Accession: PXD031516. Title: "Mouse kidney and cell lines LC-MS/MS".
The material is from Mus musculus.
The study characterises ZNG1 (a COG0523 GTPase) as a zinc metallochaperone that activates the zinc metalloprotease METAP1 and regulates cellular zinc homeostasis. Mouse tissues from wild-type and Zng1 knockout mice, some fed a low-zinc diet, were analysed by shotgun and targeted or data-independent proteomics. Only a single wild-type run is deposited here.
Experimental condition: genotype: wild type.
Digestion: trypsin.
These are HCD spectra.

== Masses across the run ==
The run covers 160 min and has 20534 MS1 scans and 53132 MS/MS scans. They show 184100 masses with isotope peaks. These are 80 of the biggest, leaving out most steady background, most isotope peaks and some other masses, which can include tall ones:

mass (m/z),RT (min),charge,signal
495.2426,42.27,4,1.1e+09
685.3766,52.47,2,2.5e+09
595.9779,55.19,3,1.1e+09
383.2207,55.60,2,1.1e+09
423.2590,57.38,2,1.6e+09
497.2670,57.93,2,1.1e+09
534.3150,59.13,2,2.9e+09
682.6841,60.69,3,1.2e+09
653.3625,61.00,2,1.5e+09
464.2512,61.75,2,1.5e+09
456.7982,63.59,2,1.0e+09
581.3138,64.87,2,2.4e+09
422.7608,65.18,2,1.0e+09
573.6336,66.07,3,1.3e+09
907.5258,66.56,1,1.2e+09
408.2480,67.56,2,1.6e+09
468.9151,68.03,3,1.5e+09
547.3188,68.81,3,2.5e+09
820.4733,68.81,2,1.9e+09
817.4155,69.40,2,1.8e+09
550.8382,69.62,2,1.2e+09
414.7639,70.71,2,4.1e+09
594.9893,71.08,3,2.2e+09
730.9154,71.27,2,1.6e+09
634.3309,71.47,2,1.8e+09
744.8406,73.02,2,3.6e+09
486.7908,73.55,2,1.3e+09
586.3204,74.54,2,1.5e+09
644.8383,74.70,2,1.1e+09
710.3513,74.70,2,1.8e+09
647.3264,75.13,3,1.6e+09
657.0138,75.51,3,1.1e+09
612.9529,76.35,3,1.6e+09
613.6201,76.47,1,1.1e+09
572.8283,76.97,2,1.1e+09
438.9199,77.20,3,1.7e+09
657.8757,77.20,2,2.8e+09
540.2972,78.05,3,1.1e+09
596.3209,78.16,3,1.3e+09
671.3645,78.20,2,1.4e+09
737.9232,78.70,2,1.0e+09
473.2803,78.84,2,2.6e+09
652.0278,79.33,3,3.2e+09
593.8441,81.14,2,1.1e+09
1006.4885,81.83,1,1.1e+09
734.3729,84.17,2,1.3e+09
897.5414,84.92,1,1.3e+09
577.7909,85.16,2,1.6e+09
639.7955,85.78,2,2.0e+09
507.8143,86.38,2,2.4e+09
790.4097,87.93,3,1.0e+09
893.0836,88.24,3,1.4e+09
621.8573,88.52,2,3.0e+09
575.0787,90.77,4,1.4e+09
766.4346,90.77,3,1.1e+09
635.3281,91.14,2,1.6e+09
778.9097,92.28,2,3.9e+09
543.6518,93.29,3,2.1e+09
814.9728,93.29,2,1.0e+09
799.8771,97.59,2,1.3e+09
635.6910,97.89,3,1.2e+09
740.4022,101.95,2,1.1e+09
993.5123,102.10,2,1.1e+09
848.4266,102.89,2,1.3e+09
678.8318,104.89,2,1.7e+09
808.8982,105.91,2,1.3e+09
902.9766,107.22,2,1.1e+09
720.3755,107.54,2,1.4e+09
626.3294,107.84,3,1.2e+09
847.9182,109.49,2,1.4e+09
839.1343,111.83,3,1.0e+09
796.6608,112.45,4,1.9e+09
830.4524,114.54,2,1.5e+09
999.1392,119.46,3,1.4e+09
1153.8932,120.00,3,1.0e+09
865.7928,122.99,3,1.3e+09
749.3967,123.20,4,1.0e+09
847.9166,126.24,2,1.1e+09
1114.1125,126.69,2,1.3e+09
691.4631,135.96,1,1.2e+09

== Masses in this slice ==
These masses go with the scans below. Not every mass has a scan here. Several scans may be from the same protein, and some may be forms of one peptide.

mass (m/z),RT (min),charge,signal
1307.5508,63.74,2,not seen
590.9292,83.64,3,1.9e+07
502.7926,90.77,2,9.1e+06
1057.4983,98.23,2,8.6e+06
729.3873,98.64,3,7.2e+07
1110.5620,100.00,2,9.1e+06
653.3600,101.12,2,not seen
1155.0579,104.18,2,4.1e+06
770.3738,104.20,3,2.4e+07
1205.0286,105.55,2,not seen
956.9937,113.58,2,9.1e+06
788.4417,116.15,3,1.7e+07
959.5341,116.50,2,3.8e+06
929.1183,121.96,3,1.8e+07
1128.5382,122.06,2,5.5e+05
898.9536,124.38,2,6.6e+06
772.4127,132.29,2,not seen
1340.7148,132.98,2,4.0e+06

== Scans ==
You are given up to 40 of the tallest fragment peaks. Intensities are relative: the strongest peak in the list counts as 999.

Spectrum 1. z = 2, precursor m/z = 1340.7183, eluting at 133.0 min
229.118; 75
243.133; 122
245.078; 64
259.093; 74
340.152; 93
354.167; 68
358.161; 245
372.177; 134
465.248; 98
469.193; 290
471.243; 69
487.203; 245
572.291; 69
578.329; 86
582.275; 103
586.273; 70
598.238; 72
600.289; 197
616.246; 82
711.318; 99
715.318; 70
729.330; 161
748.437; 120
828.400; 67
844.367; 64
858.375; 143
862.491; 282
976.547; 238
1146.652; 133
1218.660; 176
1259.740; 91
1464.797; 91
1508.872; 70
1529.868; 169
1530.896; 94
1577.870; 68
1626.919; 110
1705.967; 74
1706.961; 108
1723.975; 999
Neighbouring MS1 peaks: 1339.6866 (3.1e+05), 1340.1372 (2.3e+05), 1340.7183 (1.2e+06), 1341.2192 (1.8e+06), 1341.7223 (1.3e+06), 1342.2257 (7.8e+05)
Fragment assignments: 976.547 -> y9+ | 1146.652 -> y11+ +GI | 1259.740 -> y12+ +L | 1529.868 -> y15+ +GNV | 1626.919 -> y16+ +P | 1723.975 -> y17+ +P | 243.133 -> b2+ +EL | 372.177 -> b3+ +E | 487.203 -> b4+ +D | 600.289 -> b5+ +L | 729.330 -> b6+ +E | 858.375 -> b7+ +E | 1705.967 -> y17-H2O+ | 1706.961 -> y17-NH3+ | 354.167 -> b3-H2O+ | 469.193 -> b4-H2O+ | 582.275 -> b5-H2O+ | 711.318 -> b6-H2O+ | 572.291 -> a5+ | 229.118 -> int(DL) | 245.078 -> int(ED) | 259.093 -> int(EE) | 340.152 -> int(LED-H2O) | 358.161 -> int(LED) | 465.248 -> int(PPGNV) | 471.243 -> int(LEDL) | 578.329 -> int(PPGNVL)
Assignment: ELEDLEEVPPGNVLGIGGLQDFVLK
Estimated confidence: highly likely
Protein: Elongation factor-like GTPase 1 (Efl1, Q8C0D5)

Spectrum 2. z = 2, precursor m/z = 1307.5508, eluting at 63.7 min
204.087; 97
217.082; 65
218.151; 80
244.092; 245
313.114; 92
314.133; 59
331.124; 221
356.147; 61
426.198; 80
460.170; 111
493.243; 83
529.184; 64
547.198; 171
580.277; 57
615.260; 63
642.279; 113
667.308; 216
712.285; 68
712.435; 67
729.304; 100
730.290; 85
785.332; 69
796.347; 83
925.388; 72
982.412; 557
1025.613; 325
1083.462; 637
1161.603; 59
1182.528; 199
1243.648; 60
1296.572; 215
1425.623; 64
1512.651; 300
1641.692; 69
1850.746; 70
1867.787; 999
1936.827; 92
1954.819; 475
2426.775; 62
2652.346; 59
Fragment assignments: 218.151 -> y2+ +AK | 493.243 -> y5+ +GSM | 580.277 -> y6+ +S | 667.308 -> y7+ +S | 796.347 -> y8+ +E | 925.388 -> y9+ +E | 982.412 -> y10+ +G | 1083.462 -> y11+ +T | 1182.528 -> y12+ +V | 1296.572 -> y13+ +N | 1425.623 -> y14+ +E | 1512.651 -> y15+ +S | 1641.692 -> y16+ +E | 1867.787 -> y18+ +PE | 1954.819 -> y19+ +S | 217.082 -> b2+ +SE | 331.124 -> b3+ +N | 460.170 -> b4+ +E | 547.198 -> b5+ +S | 1850.746 -> y18-NH3+ | 1936.827 -> y19-H2O+ | 313.114 -> b3-H2O+ | 529.184 -> b5-H2O+ | 642.279 -> b6-H2O+ | 729.304 -> b7-H2O+ | 730.290 -> b7-NH3+ | 244.092 -> int(EN) | 314.133 -> int(SPE) | 356.147 -> int(PEE)
Assignment: SENESLSPEESENVTGEESSGSMAK
Estimated confidence: almost certain
Protein: Actin-histidine N-methyltransferase (Setd3, Q91WC0)

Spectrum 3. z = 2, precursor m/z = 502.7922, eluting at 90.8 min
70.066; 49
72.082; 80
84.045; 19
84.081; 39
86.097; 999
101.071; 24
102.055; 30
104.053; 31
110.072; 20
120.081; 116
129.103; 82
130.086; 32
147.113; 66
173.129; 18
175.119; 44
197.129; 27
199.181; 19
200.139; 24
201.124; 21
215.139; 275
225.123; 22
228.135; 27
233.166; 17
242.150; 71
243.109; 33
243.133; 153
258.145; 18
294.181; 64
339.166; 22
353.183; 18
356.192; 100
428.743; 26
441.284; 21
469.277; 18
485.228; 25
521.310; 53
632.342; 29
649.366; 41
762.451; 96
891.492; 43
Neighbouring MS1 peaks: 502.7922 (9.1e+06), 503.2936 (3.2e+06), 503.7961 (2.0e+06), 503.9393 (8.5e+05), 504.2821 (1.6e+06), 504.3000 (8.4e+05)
Fragment assignments: 147.113 -> y1+ +K | 294.181 -> y2+ +F | 521.310 -> y4+ +NI | 649.366 -> y5+ +Q | 762.451 -> y6+ +I | 891.492 -> y7+ +E | 243.133 -> b2+ +IE | 129.103 -> y1-H2O+ | 130.086 -> y1-NH3+ | 632.342 -> y5-NH3+ | 225.123 -> b2-H2O+ | 215.139 -> a2+ | 200.139 -> int(NI-CO) | 228.135 -> int(NI) | 242.150 -> int(IQ) | 243.109 -> int(QN) | 356.192 -> int(IQN) | 469.277 -> int(IQNI) | 84.045 -> imm E-H2O | 84.081 -> imm K-NH3 | 86.097 -> imm L/I | 101.071 -> imm Q | 102.055 -> imm E | 120.081 -> imm F
Assignment: IEIQNIFK
Estimated confidence: almost certain
Protein: BAG family molecular chaperone regulator 5 (Bag5, Q8CI32)

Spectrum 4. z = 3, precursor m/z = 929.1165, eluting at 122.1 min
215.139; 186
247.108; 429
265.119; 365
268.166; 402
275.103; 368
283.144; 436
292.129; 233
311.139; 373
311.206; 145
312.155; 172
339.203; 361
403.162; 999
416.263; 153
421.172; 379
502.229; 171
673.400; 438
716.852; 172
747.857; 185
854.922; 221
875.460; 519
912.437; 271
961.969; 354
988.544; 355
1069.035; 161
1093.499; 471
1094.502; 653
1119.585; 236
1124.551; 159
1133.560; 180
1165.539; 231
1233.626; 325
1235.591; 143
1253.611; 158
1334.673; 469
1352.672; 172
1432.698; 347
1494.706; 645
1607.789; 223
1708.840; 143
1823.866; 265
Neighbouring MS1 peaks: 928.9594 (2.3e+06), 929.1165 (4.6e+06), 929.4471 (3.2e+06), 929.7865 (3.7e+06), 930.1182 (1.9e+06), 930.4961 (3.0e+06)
Fragment assignments: 416.263 -> y3+ +QLR | 673.400 -> y5+ +KE | 875.460 -> y7+ +SD | 988.544 -> y8+ +L | 1119.585 -> y9+ +M | 1233.626 -> y10+ +N | 1334.673 -> y11+ +T | 1494.706 -> y12+ +C(cam) | 747.857 -> y12++ | 1607.789 -> y13+ +L | 1708.840 -> y14+ +T | 854.922 -> y14++ | 1823.866 -> y15+ +D | 912.437 -> y15++ | 961.969 -> y16++ +V | 1069.035 -> y18++ +TI | 1133.560 -> y19++ +E | 421.172 -> b3+ +EYQ | 1124.551 -> y19-H2O++ | 275.103 -> b2-H2O+ | 403.162 -> b3-H2O+ | 502.229 -> b4-H2O+ | 265.119 -> a2+ | 215.139 -> int(TI) | 292.129 -> int(YQ)
Assignment: EYQVETIVDTLC(cam)TNMLSDKEQLR
Estimated confidence: almost certain
Protein: Cullin-associated NEDD8-dissociated protein 1 (Cand1, Q6ZQ38)

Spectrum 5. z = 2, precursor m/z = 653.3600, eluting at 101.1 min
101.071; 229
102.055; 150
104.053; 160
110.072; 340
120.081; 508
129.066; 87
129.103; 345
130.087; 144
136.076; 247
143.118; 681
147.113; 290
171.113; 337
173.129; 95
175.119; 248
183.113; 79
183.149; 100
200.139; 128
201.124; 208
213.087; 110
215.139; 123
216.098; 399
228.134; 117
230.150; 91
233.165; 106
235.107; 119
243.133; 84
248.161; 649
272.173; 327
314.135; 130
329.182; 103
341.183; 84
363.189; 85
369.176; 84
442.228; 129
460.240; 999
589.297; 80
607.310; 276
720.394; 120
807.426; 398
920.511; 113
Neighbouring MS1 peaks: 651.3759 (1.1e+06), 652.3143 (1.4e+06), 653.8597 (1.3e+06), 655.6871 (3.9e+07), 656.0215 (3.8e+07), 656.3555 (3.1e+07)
Fragment assignments: 147.113 -> y1+ +K | 248.161 -> y2+ +T | 363.189 -> y3+ +D | 460.240 -> y4+ +P | 607.310 -> y5+ +F | 720.394 -> y6+ +L | 807.426 -> y7+ +S | 920.511 -> y8+ +L | 171.113 -> b2+ +GI | 129.103 -> y1-H2O+ | 130.087 -> y1-NH3+ | 230.150 -> y2-H2O+ | 442.228 -> y4-H2O+ | 589.297 -> y5-H2O+ | 369.176 -> b4-NH3+ | 143.118 -> a2+ | 173.129 -> int(LS-CO) | 183.113 -> int(LS-H2O) | 200.139 -> int(NL-CO) | 201.124 -> int(LS) | 213.087 -> int(PD) | 215.139 -> int(IT) | 216.098 -> int(TN) | 228.134 -> int(NL) | 314.135 -> int(PDT) | 329.182 -> int(ITN) | 120.081 -> imm F
Assignment: GITNLSLFPDTK
Estimated confidence: almost certain
Protein: ALS2 C-terminal-like protein (Als2cl, Q60I26)

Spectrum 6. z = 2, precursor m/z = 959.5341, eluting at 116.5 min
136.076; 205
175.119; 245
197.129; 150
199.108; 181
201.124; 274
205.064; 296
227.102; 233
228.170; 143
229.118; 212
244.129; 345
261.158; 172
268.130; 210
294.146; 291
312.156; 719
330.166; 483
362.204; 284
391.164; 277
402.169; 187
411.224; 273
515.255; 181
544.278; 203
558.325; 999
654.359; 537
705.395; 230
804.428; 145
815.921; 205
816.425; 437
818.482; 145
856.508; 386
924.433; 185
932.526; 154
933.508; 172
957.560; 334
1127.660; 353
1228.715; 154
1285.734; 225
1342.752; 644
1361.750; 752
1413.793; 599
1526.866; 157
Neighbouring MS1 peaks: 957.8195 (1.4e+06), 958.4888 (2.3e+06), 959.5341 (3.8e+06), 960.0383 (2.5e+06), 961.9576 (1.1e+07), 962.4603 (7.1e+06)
Fragment assignments: 261.158 -> y2+ +NK | 362.204 -> y3+ +T | 558.325 -> y5+ +PV | 705.395 -> y6+ +F | 818.482 -> y7+ +I | 933.508 -> y8+ +D | 1361.750 -> y12+ | 229.118 -> b2+ +EV | 330.166 -> b3+ +T | 244.129 -> y2-NH3+ | 312.156 -> b3-H2O+ | 411.224 -> b4-H2O+ | 1342.752 -> b12-H2O+ | 201.124 -> a2+ | 197.129 -> int(PV) | 228.170 -> int(VK) | 544.278 -> int(PFAID)
Assignment: EVTVKPFAIDIFPVTNK
Estimated confidence: highly likely
Protein: Inactive C-alpha-formylglycine-generating enzyme 2 (Sumf2, Q8BPG6)

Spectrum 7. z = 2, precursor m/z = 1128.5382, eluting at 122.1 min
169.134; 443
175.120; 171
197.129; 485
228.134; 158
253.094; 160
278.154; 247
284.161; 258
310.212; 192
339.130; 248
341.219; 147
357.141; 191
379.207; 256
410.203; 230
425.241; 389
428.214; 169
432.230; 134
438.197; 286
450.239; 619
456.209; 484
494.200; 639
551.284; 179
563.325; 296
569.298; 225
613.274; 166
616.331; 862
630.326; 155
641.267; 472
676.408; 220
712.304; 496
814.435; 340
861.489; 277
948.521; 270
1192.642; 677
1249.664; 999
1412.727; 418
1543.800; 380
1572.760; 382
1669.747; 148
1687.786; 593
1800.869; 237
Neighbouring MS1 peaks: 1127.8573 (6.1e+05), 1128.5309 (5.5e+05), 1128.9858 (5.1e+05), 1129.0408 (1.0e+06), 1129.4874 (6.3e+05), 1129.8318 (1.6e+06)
Fragment assignments: 278.154 -> y2+ +MK | 450.239 -> y4+ +AT | 563.325 -> y5+ +I | 676.408 -> y6+ +L | 861.489 -> y8+ +GQ | 948.521 -> y9+ +S | 1192.642 -> y11+ +PF | 1249.664 -> y12+ +G | 1412.727 -> y13+ +Y | 1572.760 -> y14+ +C(cam) | 1687.786 -> y15+ +D | 1800.869 -> y16+ +I | 357.141 -> b4+ | 456.209 -> b5+ +V | 569.298 -> b6+ +I | 432.230 -> y4-H2O+ | 616.331 -> y12-H2O++ | 339.130 -> b4-H2O+ | 438.197 -> b5-H2O+ | 551.284 -> b6-H2O+ | 428.214 -> a5+ | 169.134 -> int(PV-CO) | 197.129 -> int(PV) | 284.161 -> int(SPV) | 310.212 -> int(PVI) | 425.241 -> int(PVID) | 630.326 -> int(PFSGQL)
Assignment: GDSPVIDC(cam)YGPFSGQLIATMK
Estimated confidence: almost certain
Protein: Elongation factor-like GTPase 1 (Efl1, Q8C0D5)

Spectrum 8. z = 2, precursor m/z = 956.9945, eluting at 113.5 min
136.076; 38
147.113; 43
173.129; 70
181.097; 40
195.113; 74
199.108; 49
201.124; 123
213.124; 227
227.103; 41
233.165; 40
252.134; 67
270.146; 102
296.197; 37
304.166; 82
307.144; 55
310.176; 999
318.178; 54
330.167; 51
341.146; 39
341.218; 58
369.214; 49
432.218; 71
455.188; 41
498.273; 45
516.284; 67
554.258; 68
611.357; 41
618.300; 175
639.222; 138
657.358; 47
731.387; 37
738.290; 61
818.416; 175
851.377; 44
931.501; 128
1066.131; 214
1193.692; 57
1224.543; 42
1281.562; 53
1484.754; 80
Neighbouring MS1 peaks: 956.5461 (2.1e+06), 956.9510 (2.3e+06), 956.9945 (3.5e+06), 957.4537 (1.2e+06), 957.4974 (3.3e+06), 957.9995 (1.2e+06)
Fragment assignments: 147.113 -> y1+ +K | 318.178 -> y3+ +NG | 432.218 -> y4+ +N | 618.300 -> y5+ +W | 731.387 -> y6+ +I | 818.416 -> y7+ +S | 931.501 -> y8+ +I | 1484.754 -> y13+ | 201.124 -> b2+ +VT | 296.197 -> b3-H2O+ | 173.129 -> a2+ | 330.167 -> int(TID) | 341.146 -> int(PEN) | 455.188 -> int(PENN) | 554.258 -> int(PENNV)
Assignment: VTIDPENNVISIWNNGK
Estimated confidence: almost certain
Protein: DNA topoisomerase 2-alpha (Top2a, Q01320)

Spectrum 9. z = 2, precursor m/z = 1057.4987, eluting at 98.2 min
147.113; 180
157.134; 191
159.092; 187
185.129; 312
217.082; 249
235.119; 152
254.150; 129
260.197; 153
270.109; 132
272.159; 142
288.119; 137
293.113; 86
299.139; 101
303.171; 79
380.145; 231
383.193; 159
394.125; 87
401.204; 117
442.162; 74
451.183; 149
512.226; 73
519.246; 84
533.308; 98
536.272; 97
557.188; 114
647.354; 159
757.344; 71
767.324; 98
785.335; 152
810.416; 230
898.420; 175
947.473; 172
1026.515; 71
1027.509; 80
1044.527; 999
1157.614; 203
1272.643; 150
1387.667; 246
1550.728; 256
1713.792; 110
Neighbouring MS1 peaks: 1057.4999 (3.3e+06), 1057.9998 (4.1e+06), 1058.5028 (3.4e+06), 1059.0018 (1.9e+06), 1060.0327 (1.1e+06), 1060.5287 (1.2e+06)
Fragment assignments: 147.113 -> y1+ +K | 260.197 -> y2+ +I | 533.308 -> y4+ +SW | 647.354 -> y5+ +N | 810.416 -> y6+ +Y | 947.473 -> y7+ +H | 1044.527 -> y8+ +P | 1157.614 -> y9+ +L | 1272.643 -> y10+ +D | 1387.667 -> y11+ +D | 1550.728 -> y12+ +Y | 1713.792 -> y13+ +Y | 185.129 -> b2+ +IA | 272.159 -> b3+ +S | 401.204 -> b4+ +E | 1026.515 -> y8-H2O+ | 1027.509 -> y8-NH3+ | 254.150 -> b3-H2O+ | 383.193 -> b4-H2O+ | 157.134 -> a2+ | 217.082 -> int(SE) | 235.119 -> int(PH) | 270.109 -> int(ASE-H2O) | 288.119 -> int(ASE) | 293.113 -> int(EY) | 380.145 -> int(SEY) | 394.125 -> int(YDD) | 442.162 -> int(YYD) | 451.183 -> int(ASEY) | 512.226 -> int(PHYN) | 557.188 -> int(YYDD) | 785.335 -> int(PHYNSW) | 159.092 -> imm W
Assignment: IASEYYDDLPHYNSWIK
Estimated confidence: almost certain
Protein: Sphingolipid delta(4)-desaturase DES1 (Degs1, O09005)

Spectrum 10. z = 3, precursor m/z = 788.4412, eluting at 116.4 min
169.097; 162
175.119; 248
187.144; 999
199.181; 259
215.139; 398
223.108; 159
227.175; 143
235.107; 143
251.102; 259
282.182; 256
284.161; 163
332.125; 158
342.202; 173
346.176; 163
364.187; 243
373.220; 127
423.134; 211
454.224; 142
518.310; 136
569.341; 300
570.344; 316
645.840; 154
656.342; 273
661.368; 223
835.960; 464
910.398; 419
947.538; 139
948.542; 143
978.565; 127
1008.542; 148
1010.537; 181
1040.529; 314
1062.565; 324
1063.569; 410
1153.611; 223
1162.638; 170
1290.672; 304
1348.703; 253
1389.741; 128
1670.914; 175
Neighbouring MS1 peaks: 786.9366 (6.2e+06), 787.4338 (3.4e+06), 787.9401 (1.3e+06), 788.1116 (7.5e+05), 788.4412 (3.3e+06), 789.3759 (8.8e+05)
Fragment assignments: no ion series assigned
Assignment: unidentified

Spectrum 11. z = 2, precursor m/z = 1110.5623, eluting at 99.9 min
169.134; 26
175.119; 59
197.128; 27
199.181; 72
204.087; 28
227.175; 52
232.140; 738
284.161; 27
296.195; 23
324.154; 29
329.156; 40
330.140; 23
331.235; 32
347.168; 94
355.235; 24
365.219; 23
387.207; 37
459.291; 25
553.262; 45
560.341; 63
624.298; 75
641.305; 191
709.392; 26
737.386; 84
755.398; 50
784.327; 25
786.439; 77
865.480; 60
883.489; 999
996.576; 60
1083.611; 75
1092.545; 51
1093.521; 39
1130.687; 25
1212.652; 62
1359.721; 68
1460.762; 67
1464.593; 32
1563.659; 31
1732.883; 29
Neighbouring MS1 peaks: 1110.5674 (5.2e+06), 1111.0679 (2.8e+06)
Fragment assignments: 331.235 -> y3+ +ALK | 459.291 -> y4+ +Q | 560.341 -> y5+ +T | 786.439 -> y7+ +PE | 883.489 -> y8+ +P | 996.576 -> y9+ +L | 1083.611 -> y10+ +S | 1212.652 -> y11+ +E | 1359.721 -> y12+ +F | 1460.762 -> y13+ +T | 1732.883 -> y16+ +GSQ | 227.175 -> b2+ +LL | 387.207 -> b3+ +C(cam) | 865.480 -> y8-H2O+ | 199.181 -> a2+ | 324.154 -> int(PPE) | 553.262 -> int(PPETQ) | 624.298 -> int(PPETQA)
Assignment: LLC(cam)TGSQTFESLPPETQALK
Estimated confidence: almost certain
Protein: Elongation factor-like GTPase 1 (Efl1, Q8C0D5)

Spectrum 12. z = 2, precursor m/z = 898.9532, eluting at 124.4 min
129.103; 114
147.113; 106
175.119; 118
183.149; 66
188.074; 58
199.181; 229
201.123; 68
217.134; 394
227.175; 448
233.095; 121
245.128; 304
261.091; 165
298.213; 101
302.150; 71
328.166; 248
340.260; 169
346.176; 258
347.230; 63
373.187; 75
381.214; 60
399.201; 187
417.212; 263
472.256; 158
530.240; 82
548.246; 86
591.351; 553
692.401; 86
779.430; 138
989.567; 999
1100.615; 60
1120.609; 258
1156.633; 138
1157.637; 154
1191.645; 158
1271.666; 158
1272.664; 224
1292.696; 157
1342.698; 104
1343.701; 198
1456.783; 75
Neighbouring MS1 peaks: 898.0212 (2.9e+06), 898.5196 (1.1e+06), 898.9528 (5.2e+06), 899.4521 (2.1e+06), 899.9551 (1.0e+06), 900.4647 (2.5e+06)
Fragment assignments: 147.113 -> y1+ +K | 347.230 -> y3+ +SL | 591.351 -> y5+ +PF | 692.401 -> y6+ +T | 779.430 -> y7+ +S | 989.567 -> y9+ +PL | 1120.609 -> y10+ +M | 1191.645 -> y11+ +A | 1292.696 -> y12+ +T | 261.091 -> b2+ +ME | 129.103 -> y1-H2O+ | 233.095 -> a2+ | 328.166 -> int(PFT-H2O) | 346.176 -> int(PFT) | 417.212 -> int(PFTA)
Assignment: MEPFTAMPLSTPFSLK
Estimated confidence: almost certain
Protein: Nuclear envelope pore membrane protein POM 121 (Pom121, Q8K3Z9)

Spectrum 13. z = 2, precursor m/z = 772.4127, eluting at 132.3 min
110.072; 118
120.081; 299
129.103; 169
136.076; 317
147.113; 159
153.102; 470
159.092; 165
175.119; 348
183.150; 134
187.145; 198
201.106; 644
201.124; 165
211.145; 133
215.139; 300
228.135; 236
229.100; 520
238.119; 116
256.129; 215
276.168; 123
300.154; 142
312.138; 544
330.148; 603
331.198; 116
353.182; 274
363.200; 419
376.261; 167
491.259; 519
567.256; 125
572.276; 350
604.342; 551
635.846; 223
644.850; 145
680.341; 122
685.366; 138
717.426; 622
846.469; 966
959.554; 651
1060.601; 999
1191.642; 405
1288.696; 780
Fragment assignments: 175.119 -> y1+ +R | 276.168 -> y2+ +T | 363.200 -> y3+ +S | 491.259 -> y4+ +Q | 604.342 -> y5+ +L | 717.426 -> y6+ +L | 846.469 -> y7+ +E | 959.554 -> y8+ +L | 1060.601 -> y9+ +T | 1191.642 -> y10+ +M | 1288.696 -> y11+ +P | 644.850 -> y11++ | 256.129 -> b2+ +(fo)-NI | 353.182 -> b3+ +P | 635.846 -> y11-H2O++ | 238.119 -> b2-H2O+ | 567.256 -> b5-H2O+ | 680.341 -> b6-H2O+ | 228.135 -> a2+ | 183.150 -> int(IP-CO) | 187.145 -> int(TL-CO) | 201.106 -> int(PM-CO) | 211.145 -> int(IP) | 215.139 -> int(TL) | 229.100 -> int(PM) | 312.138 -> int(PMT-H2O) | 330.148 -> int(PMT) | 572.276 -> int(PMTLE)
Assignment: (fo)-NIPMTLELLQSTR
Estimated confidence: highly likely
Protein: Transcription elongation factor A protein 1 (Tcea1, P10711)

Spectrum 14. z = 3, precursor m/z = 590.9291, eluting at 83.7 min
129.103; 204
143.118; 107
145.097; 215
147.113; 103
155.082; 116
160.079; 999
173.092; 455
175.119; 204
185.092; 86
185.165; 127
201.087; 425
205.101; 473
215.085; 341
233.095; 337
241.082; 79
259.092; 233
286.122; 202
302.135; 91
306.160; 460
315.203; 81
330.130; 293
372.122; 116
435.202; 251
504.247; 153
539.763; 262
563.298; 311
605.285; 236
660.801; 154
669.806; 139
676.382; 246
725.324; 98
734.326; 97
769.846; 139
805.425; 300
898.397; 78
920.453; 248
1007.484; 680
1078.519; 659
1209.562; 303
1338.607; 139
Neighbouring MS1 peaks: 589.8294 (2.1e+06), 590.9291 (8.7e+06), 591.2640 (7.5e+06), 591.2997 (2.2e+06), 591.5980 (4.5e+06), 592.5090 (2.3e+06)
Fragment assignments: 175.119 -> y1+ +R | 306.160 -> y2+ +M | 435.202 -> y3+ +E | 563.298 -> y4+ +K | 676.382 -> y5+ +L | 805.425 -> y6+ +E | 920.453 -> y7+ +D | 1007.484 -> y8+ +S | 504.247 -> y8++ | 1078.519 -> y9+ +A | 539.763 -> y9++ | 1209.562 -> y10+ +M | 605.285 -> y10++ | 1338.607 -> y11+ +E | 669.806 -> y11++ | 734.326 -> y12++ +E | 769.846 -> y13++ +A | 233.095 -> b2+ +MT | 660.801 -> y11-H2O++ | 725.324 -> y12-H2O++ | 215.085 -> b2-H2O+ | 286.122 -> b3-H2O+ | 205.101 -> a2+ | 145.097 -> int(TA-CO) | 155.082 -> int(TA-H2O) | 173.092 -> int(TA) | 201.087 -> int(AE) | 241.082 -> int(EE-H2O) | 259.092 -> int(EE) | 302.135 -> int(TAE) | 330.130 -> int(AEE)
Assignment: MTAEEMASDELKEMR
Estimated confidence: almost certain
Protein: Transcription elongation factor A protein 1 (Tcea1, P10711)

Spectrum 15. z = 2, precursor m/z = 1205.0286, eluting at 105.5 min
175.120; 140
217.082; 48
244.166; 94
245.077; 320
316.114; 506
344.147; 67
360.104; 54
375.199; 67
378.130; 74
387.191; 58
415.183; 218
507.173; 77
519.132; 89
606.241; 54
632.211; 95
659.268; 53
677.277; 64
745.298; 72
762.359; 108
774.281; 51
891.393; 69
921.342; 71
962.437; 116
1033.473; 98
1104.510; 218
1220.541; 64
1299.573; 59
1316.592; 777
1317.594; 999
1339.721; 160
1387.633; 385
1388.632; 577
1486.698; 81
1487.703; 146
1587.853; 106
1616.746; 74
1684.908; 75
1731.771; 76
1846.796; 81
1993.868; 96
Fragment assignments: 175.120 -> y1+ +R | 375.199 -> y3+ +AE | 762.359 -> y6+ +NC(cam)L | 891.393 -> y7+ +E | 962.437 -> y8+ +A | 1033.473 -> y9+ +A | 1104.510 -> y10+ +A | 1316.592 -> y12+ +PD | 1387.633 -> y13+ +A | 1486.698 -> y14+ +V | 245.077 -> b2+ +DE | 316.114 -> b3+ +A | 415.183 -> b4+ +V | 677.277 -> b6+ +FD | 921.342 -> b8+ +DE | 1299.573 -> y12-NH3+ | 659.268 -> b6-H2O+ | 217.082 -> a2+ | 387.191 -> a4+ | 344.147 -> int(DEV) | 360.104 -> int(DDE) | 378.130 -> int(FDD) | 507.173 -> int(FDDE) | 1317.594 -> y12+ isotope | 1388.632 -> y13+ isotope | 1487.703 -> y14+ isotope
Assignment: DEAVFDDEVAPDAAAENC(cam)LAER isolated at M+2
Estimated confidence: almost certain
Protein: Crystallin beta-gamma domain containing 1 (Crybg1, A0A0G2JG52)

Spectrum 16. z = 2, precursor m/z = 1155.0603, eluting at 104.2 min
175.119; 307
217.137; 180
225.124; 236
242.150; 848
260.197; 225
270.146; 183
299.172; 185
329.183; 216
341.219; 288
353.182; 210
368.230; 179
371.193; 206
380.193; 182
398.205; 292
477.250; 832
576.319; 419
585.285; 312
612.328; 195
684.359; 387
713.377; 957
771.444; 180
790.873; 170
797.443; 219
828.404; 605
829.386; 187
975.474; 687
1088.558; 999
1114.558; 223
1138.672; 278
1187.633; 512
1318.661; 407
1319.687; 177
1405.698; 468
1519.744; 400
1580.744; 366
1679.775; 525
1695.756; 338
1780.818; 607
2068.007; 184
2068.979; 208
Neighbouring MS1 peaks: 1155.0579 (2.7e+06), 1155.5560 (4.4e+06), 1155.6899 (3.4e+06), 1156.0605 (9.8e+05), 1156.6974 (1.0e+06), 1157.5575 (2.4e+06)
Fragment assignments: 260.197 -> y2+ +LK | 477.250 -> y4+ +GC(cam) | 576.319 -> y5+ +V | 713.377 -> y6+ +H | 828.404 -> y7+ +D | 975.474 -> y8+ +F | 1088.558 -> y9+ +L | 1187.633 -> y10+ +V | 1318.661 -> y11+ +M | 1405.698 -> y12+ +S | 1519.744 -> y13+ +N | 1679.775 -> y14+ +C(cam) | 1780.818 -> y15+ +T | 242.150 -> b2+ +LQ | 329.183 -> b3+ +S | 225.124 -> b2-NH3+ | 398.205 -> b4-H2O+
Assignment: LQSSLTC(cam)NSMVLFDHVGC(cam)LK
Estimated confidence: almost certain
Protein: DNA topoisomerase 2-alpha (Top2a, Q01320)

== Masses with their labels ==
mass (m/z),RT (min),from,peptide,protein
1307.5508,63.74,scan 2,SENESLSPEESENVTGEESSGSMAK,Setd3
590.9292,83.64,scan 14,MTAEEMASDELKEMR,Tcea1
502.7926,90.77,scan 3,IEIQNIFK,Bag5
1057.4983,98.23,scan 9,IASEYYDDLPHYNSWIK,Degs1
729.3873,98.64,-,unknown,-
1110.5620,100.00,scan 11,LLC(cam)TGSQTFESLPPETQALK,Efl1
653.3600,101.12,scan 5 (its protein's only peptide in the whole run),GITNLSLFPDTK,Als2cl (rests on one peptide)
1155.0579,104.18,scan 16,LQSSLTC(cam)NSMVLFDHVGC(cam)LK,Top2a
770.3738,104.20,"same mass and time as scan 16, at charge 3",LQSSLTC(cam)NSMVLFDHVGC(cam)LK,Top2a
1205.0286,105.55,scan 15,DEAVFDDEVAPDAAAENC(cam)LAER isolated at M+2,Crybg1
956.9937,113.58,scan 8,VTIDPENNVISIWNNGK,Top2a
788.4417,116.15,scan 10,unknown,-
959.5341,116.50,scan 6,EVTVKPFAIDIFPVTNK,Sumf2
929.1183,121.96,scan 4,EYQVETIVDTLC(cam)TNMLSDKEQLR,Cand1
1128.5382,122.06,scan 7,GDSPVIDC(cam)YGPFSGQLIATMK,Efl1
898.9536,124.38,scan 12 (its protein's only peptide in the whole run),MEPFTAMPLSTPFSLK,Pom121 (rests on one peptide)
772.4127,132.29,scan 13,(fo)-NIPMTLELLQSTR,Tcea1
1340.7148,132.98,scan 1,ELEDLEEVPPGNVLGIGGLQDFVLK,Efl1

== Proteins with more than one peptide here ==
- Scans 1, 7 and 11: 3 peptides of Elongation factor-like GTPase 1 (Efl1, Q8C0D5). These scans cover residues 377-396, 570-594 and 953-973 of its 1127 residues.
- Scans 8 and 16: 2 peptides of DNA topoisomerase 2-alpha (Top2a, Q01320). These scans cover residues 106-122 and 990-1009 of its 1528 residues.
- Scans 13 and 14: 2 peptides of Transcription elongation factor A protein 1 (Tcea1, P10711). These scans cover residues 33-45 and 223-237 of its 301 residues.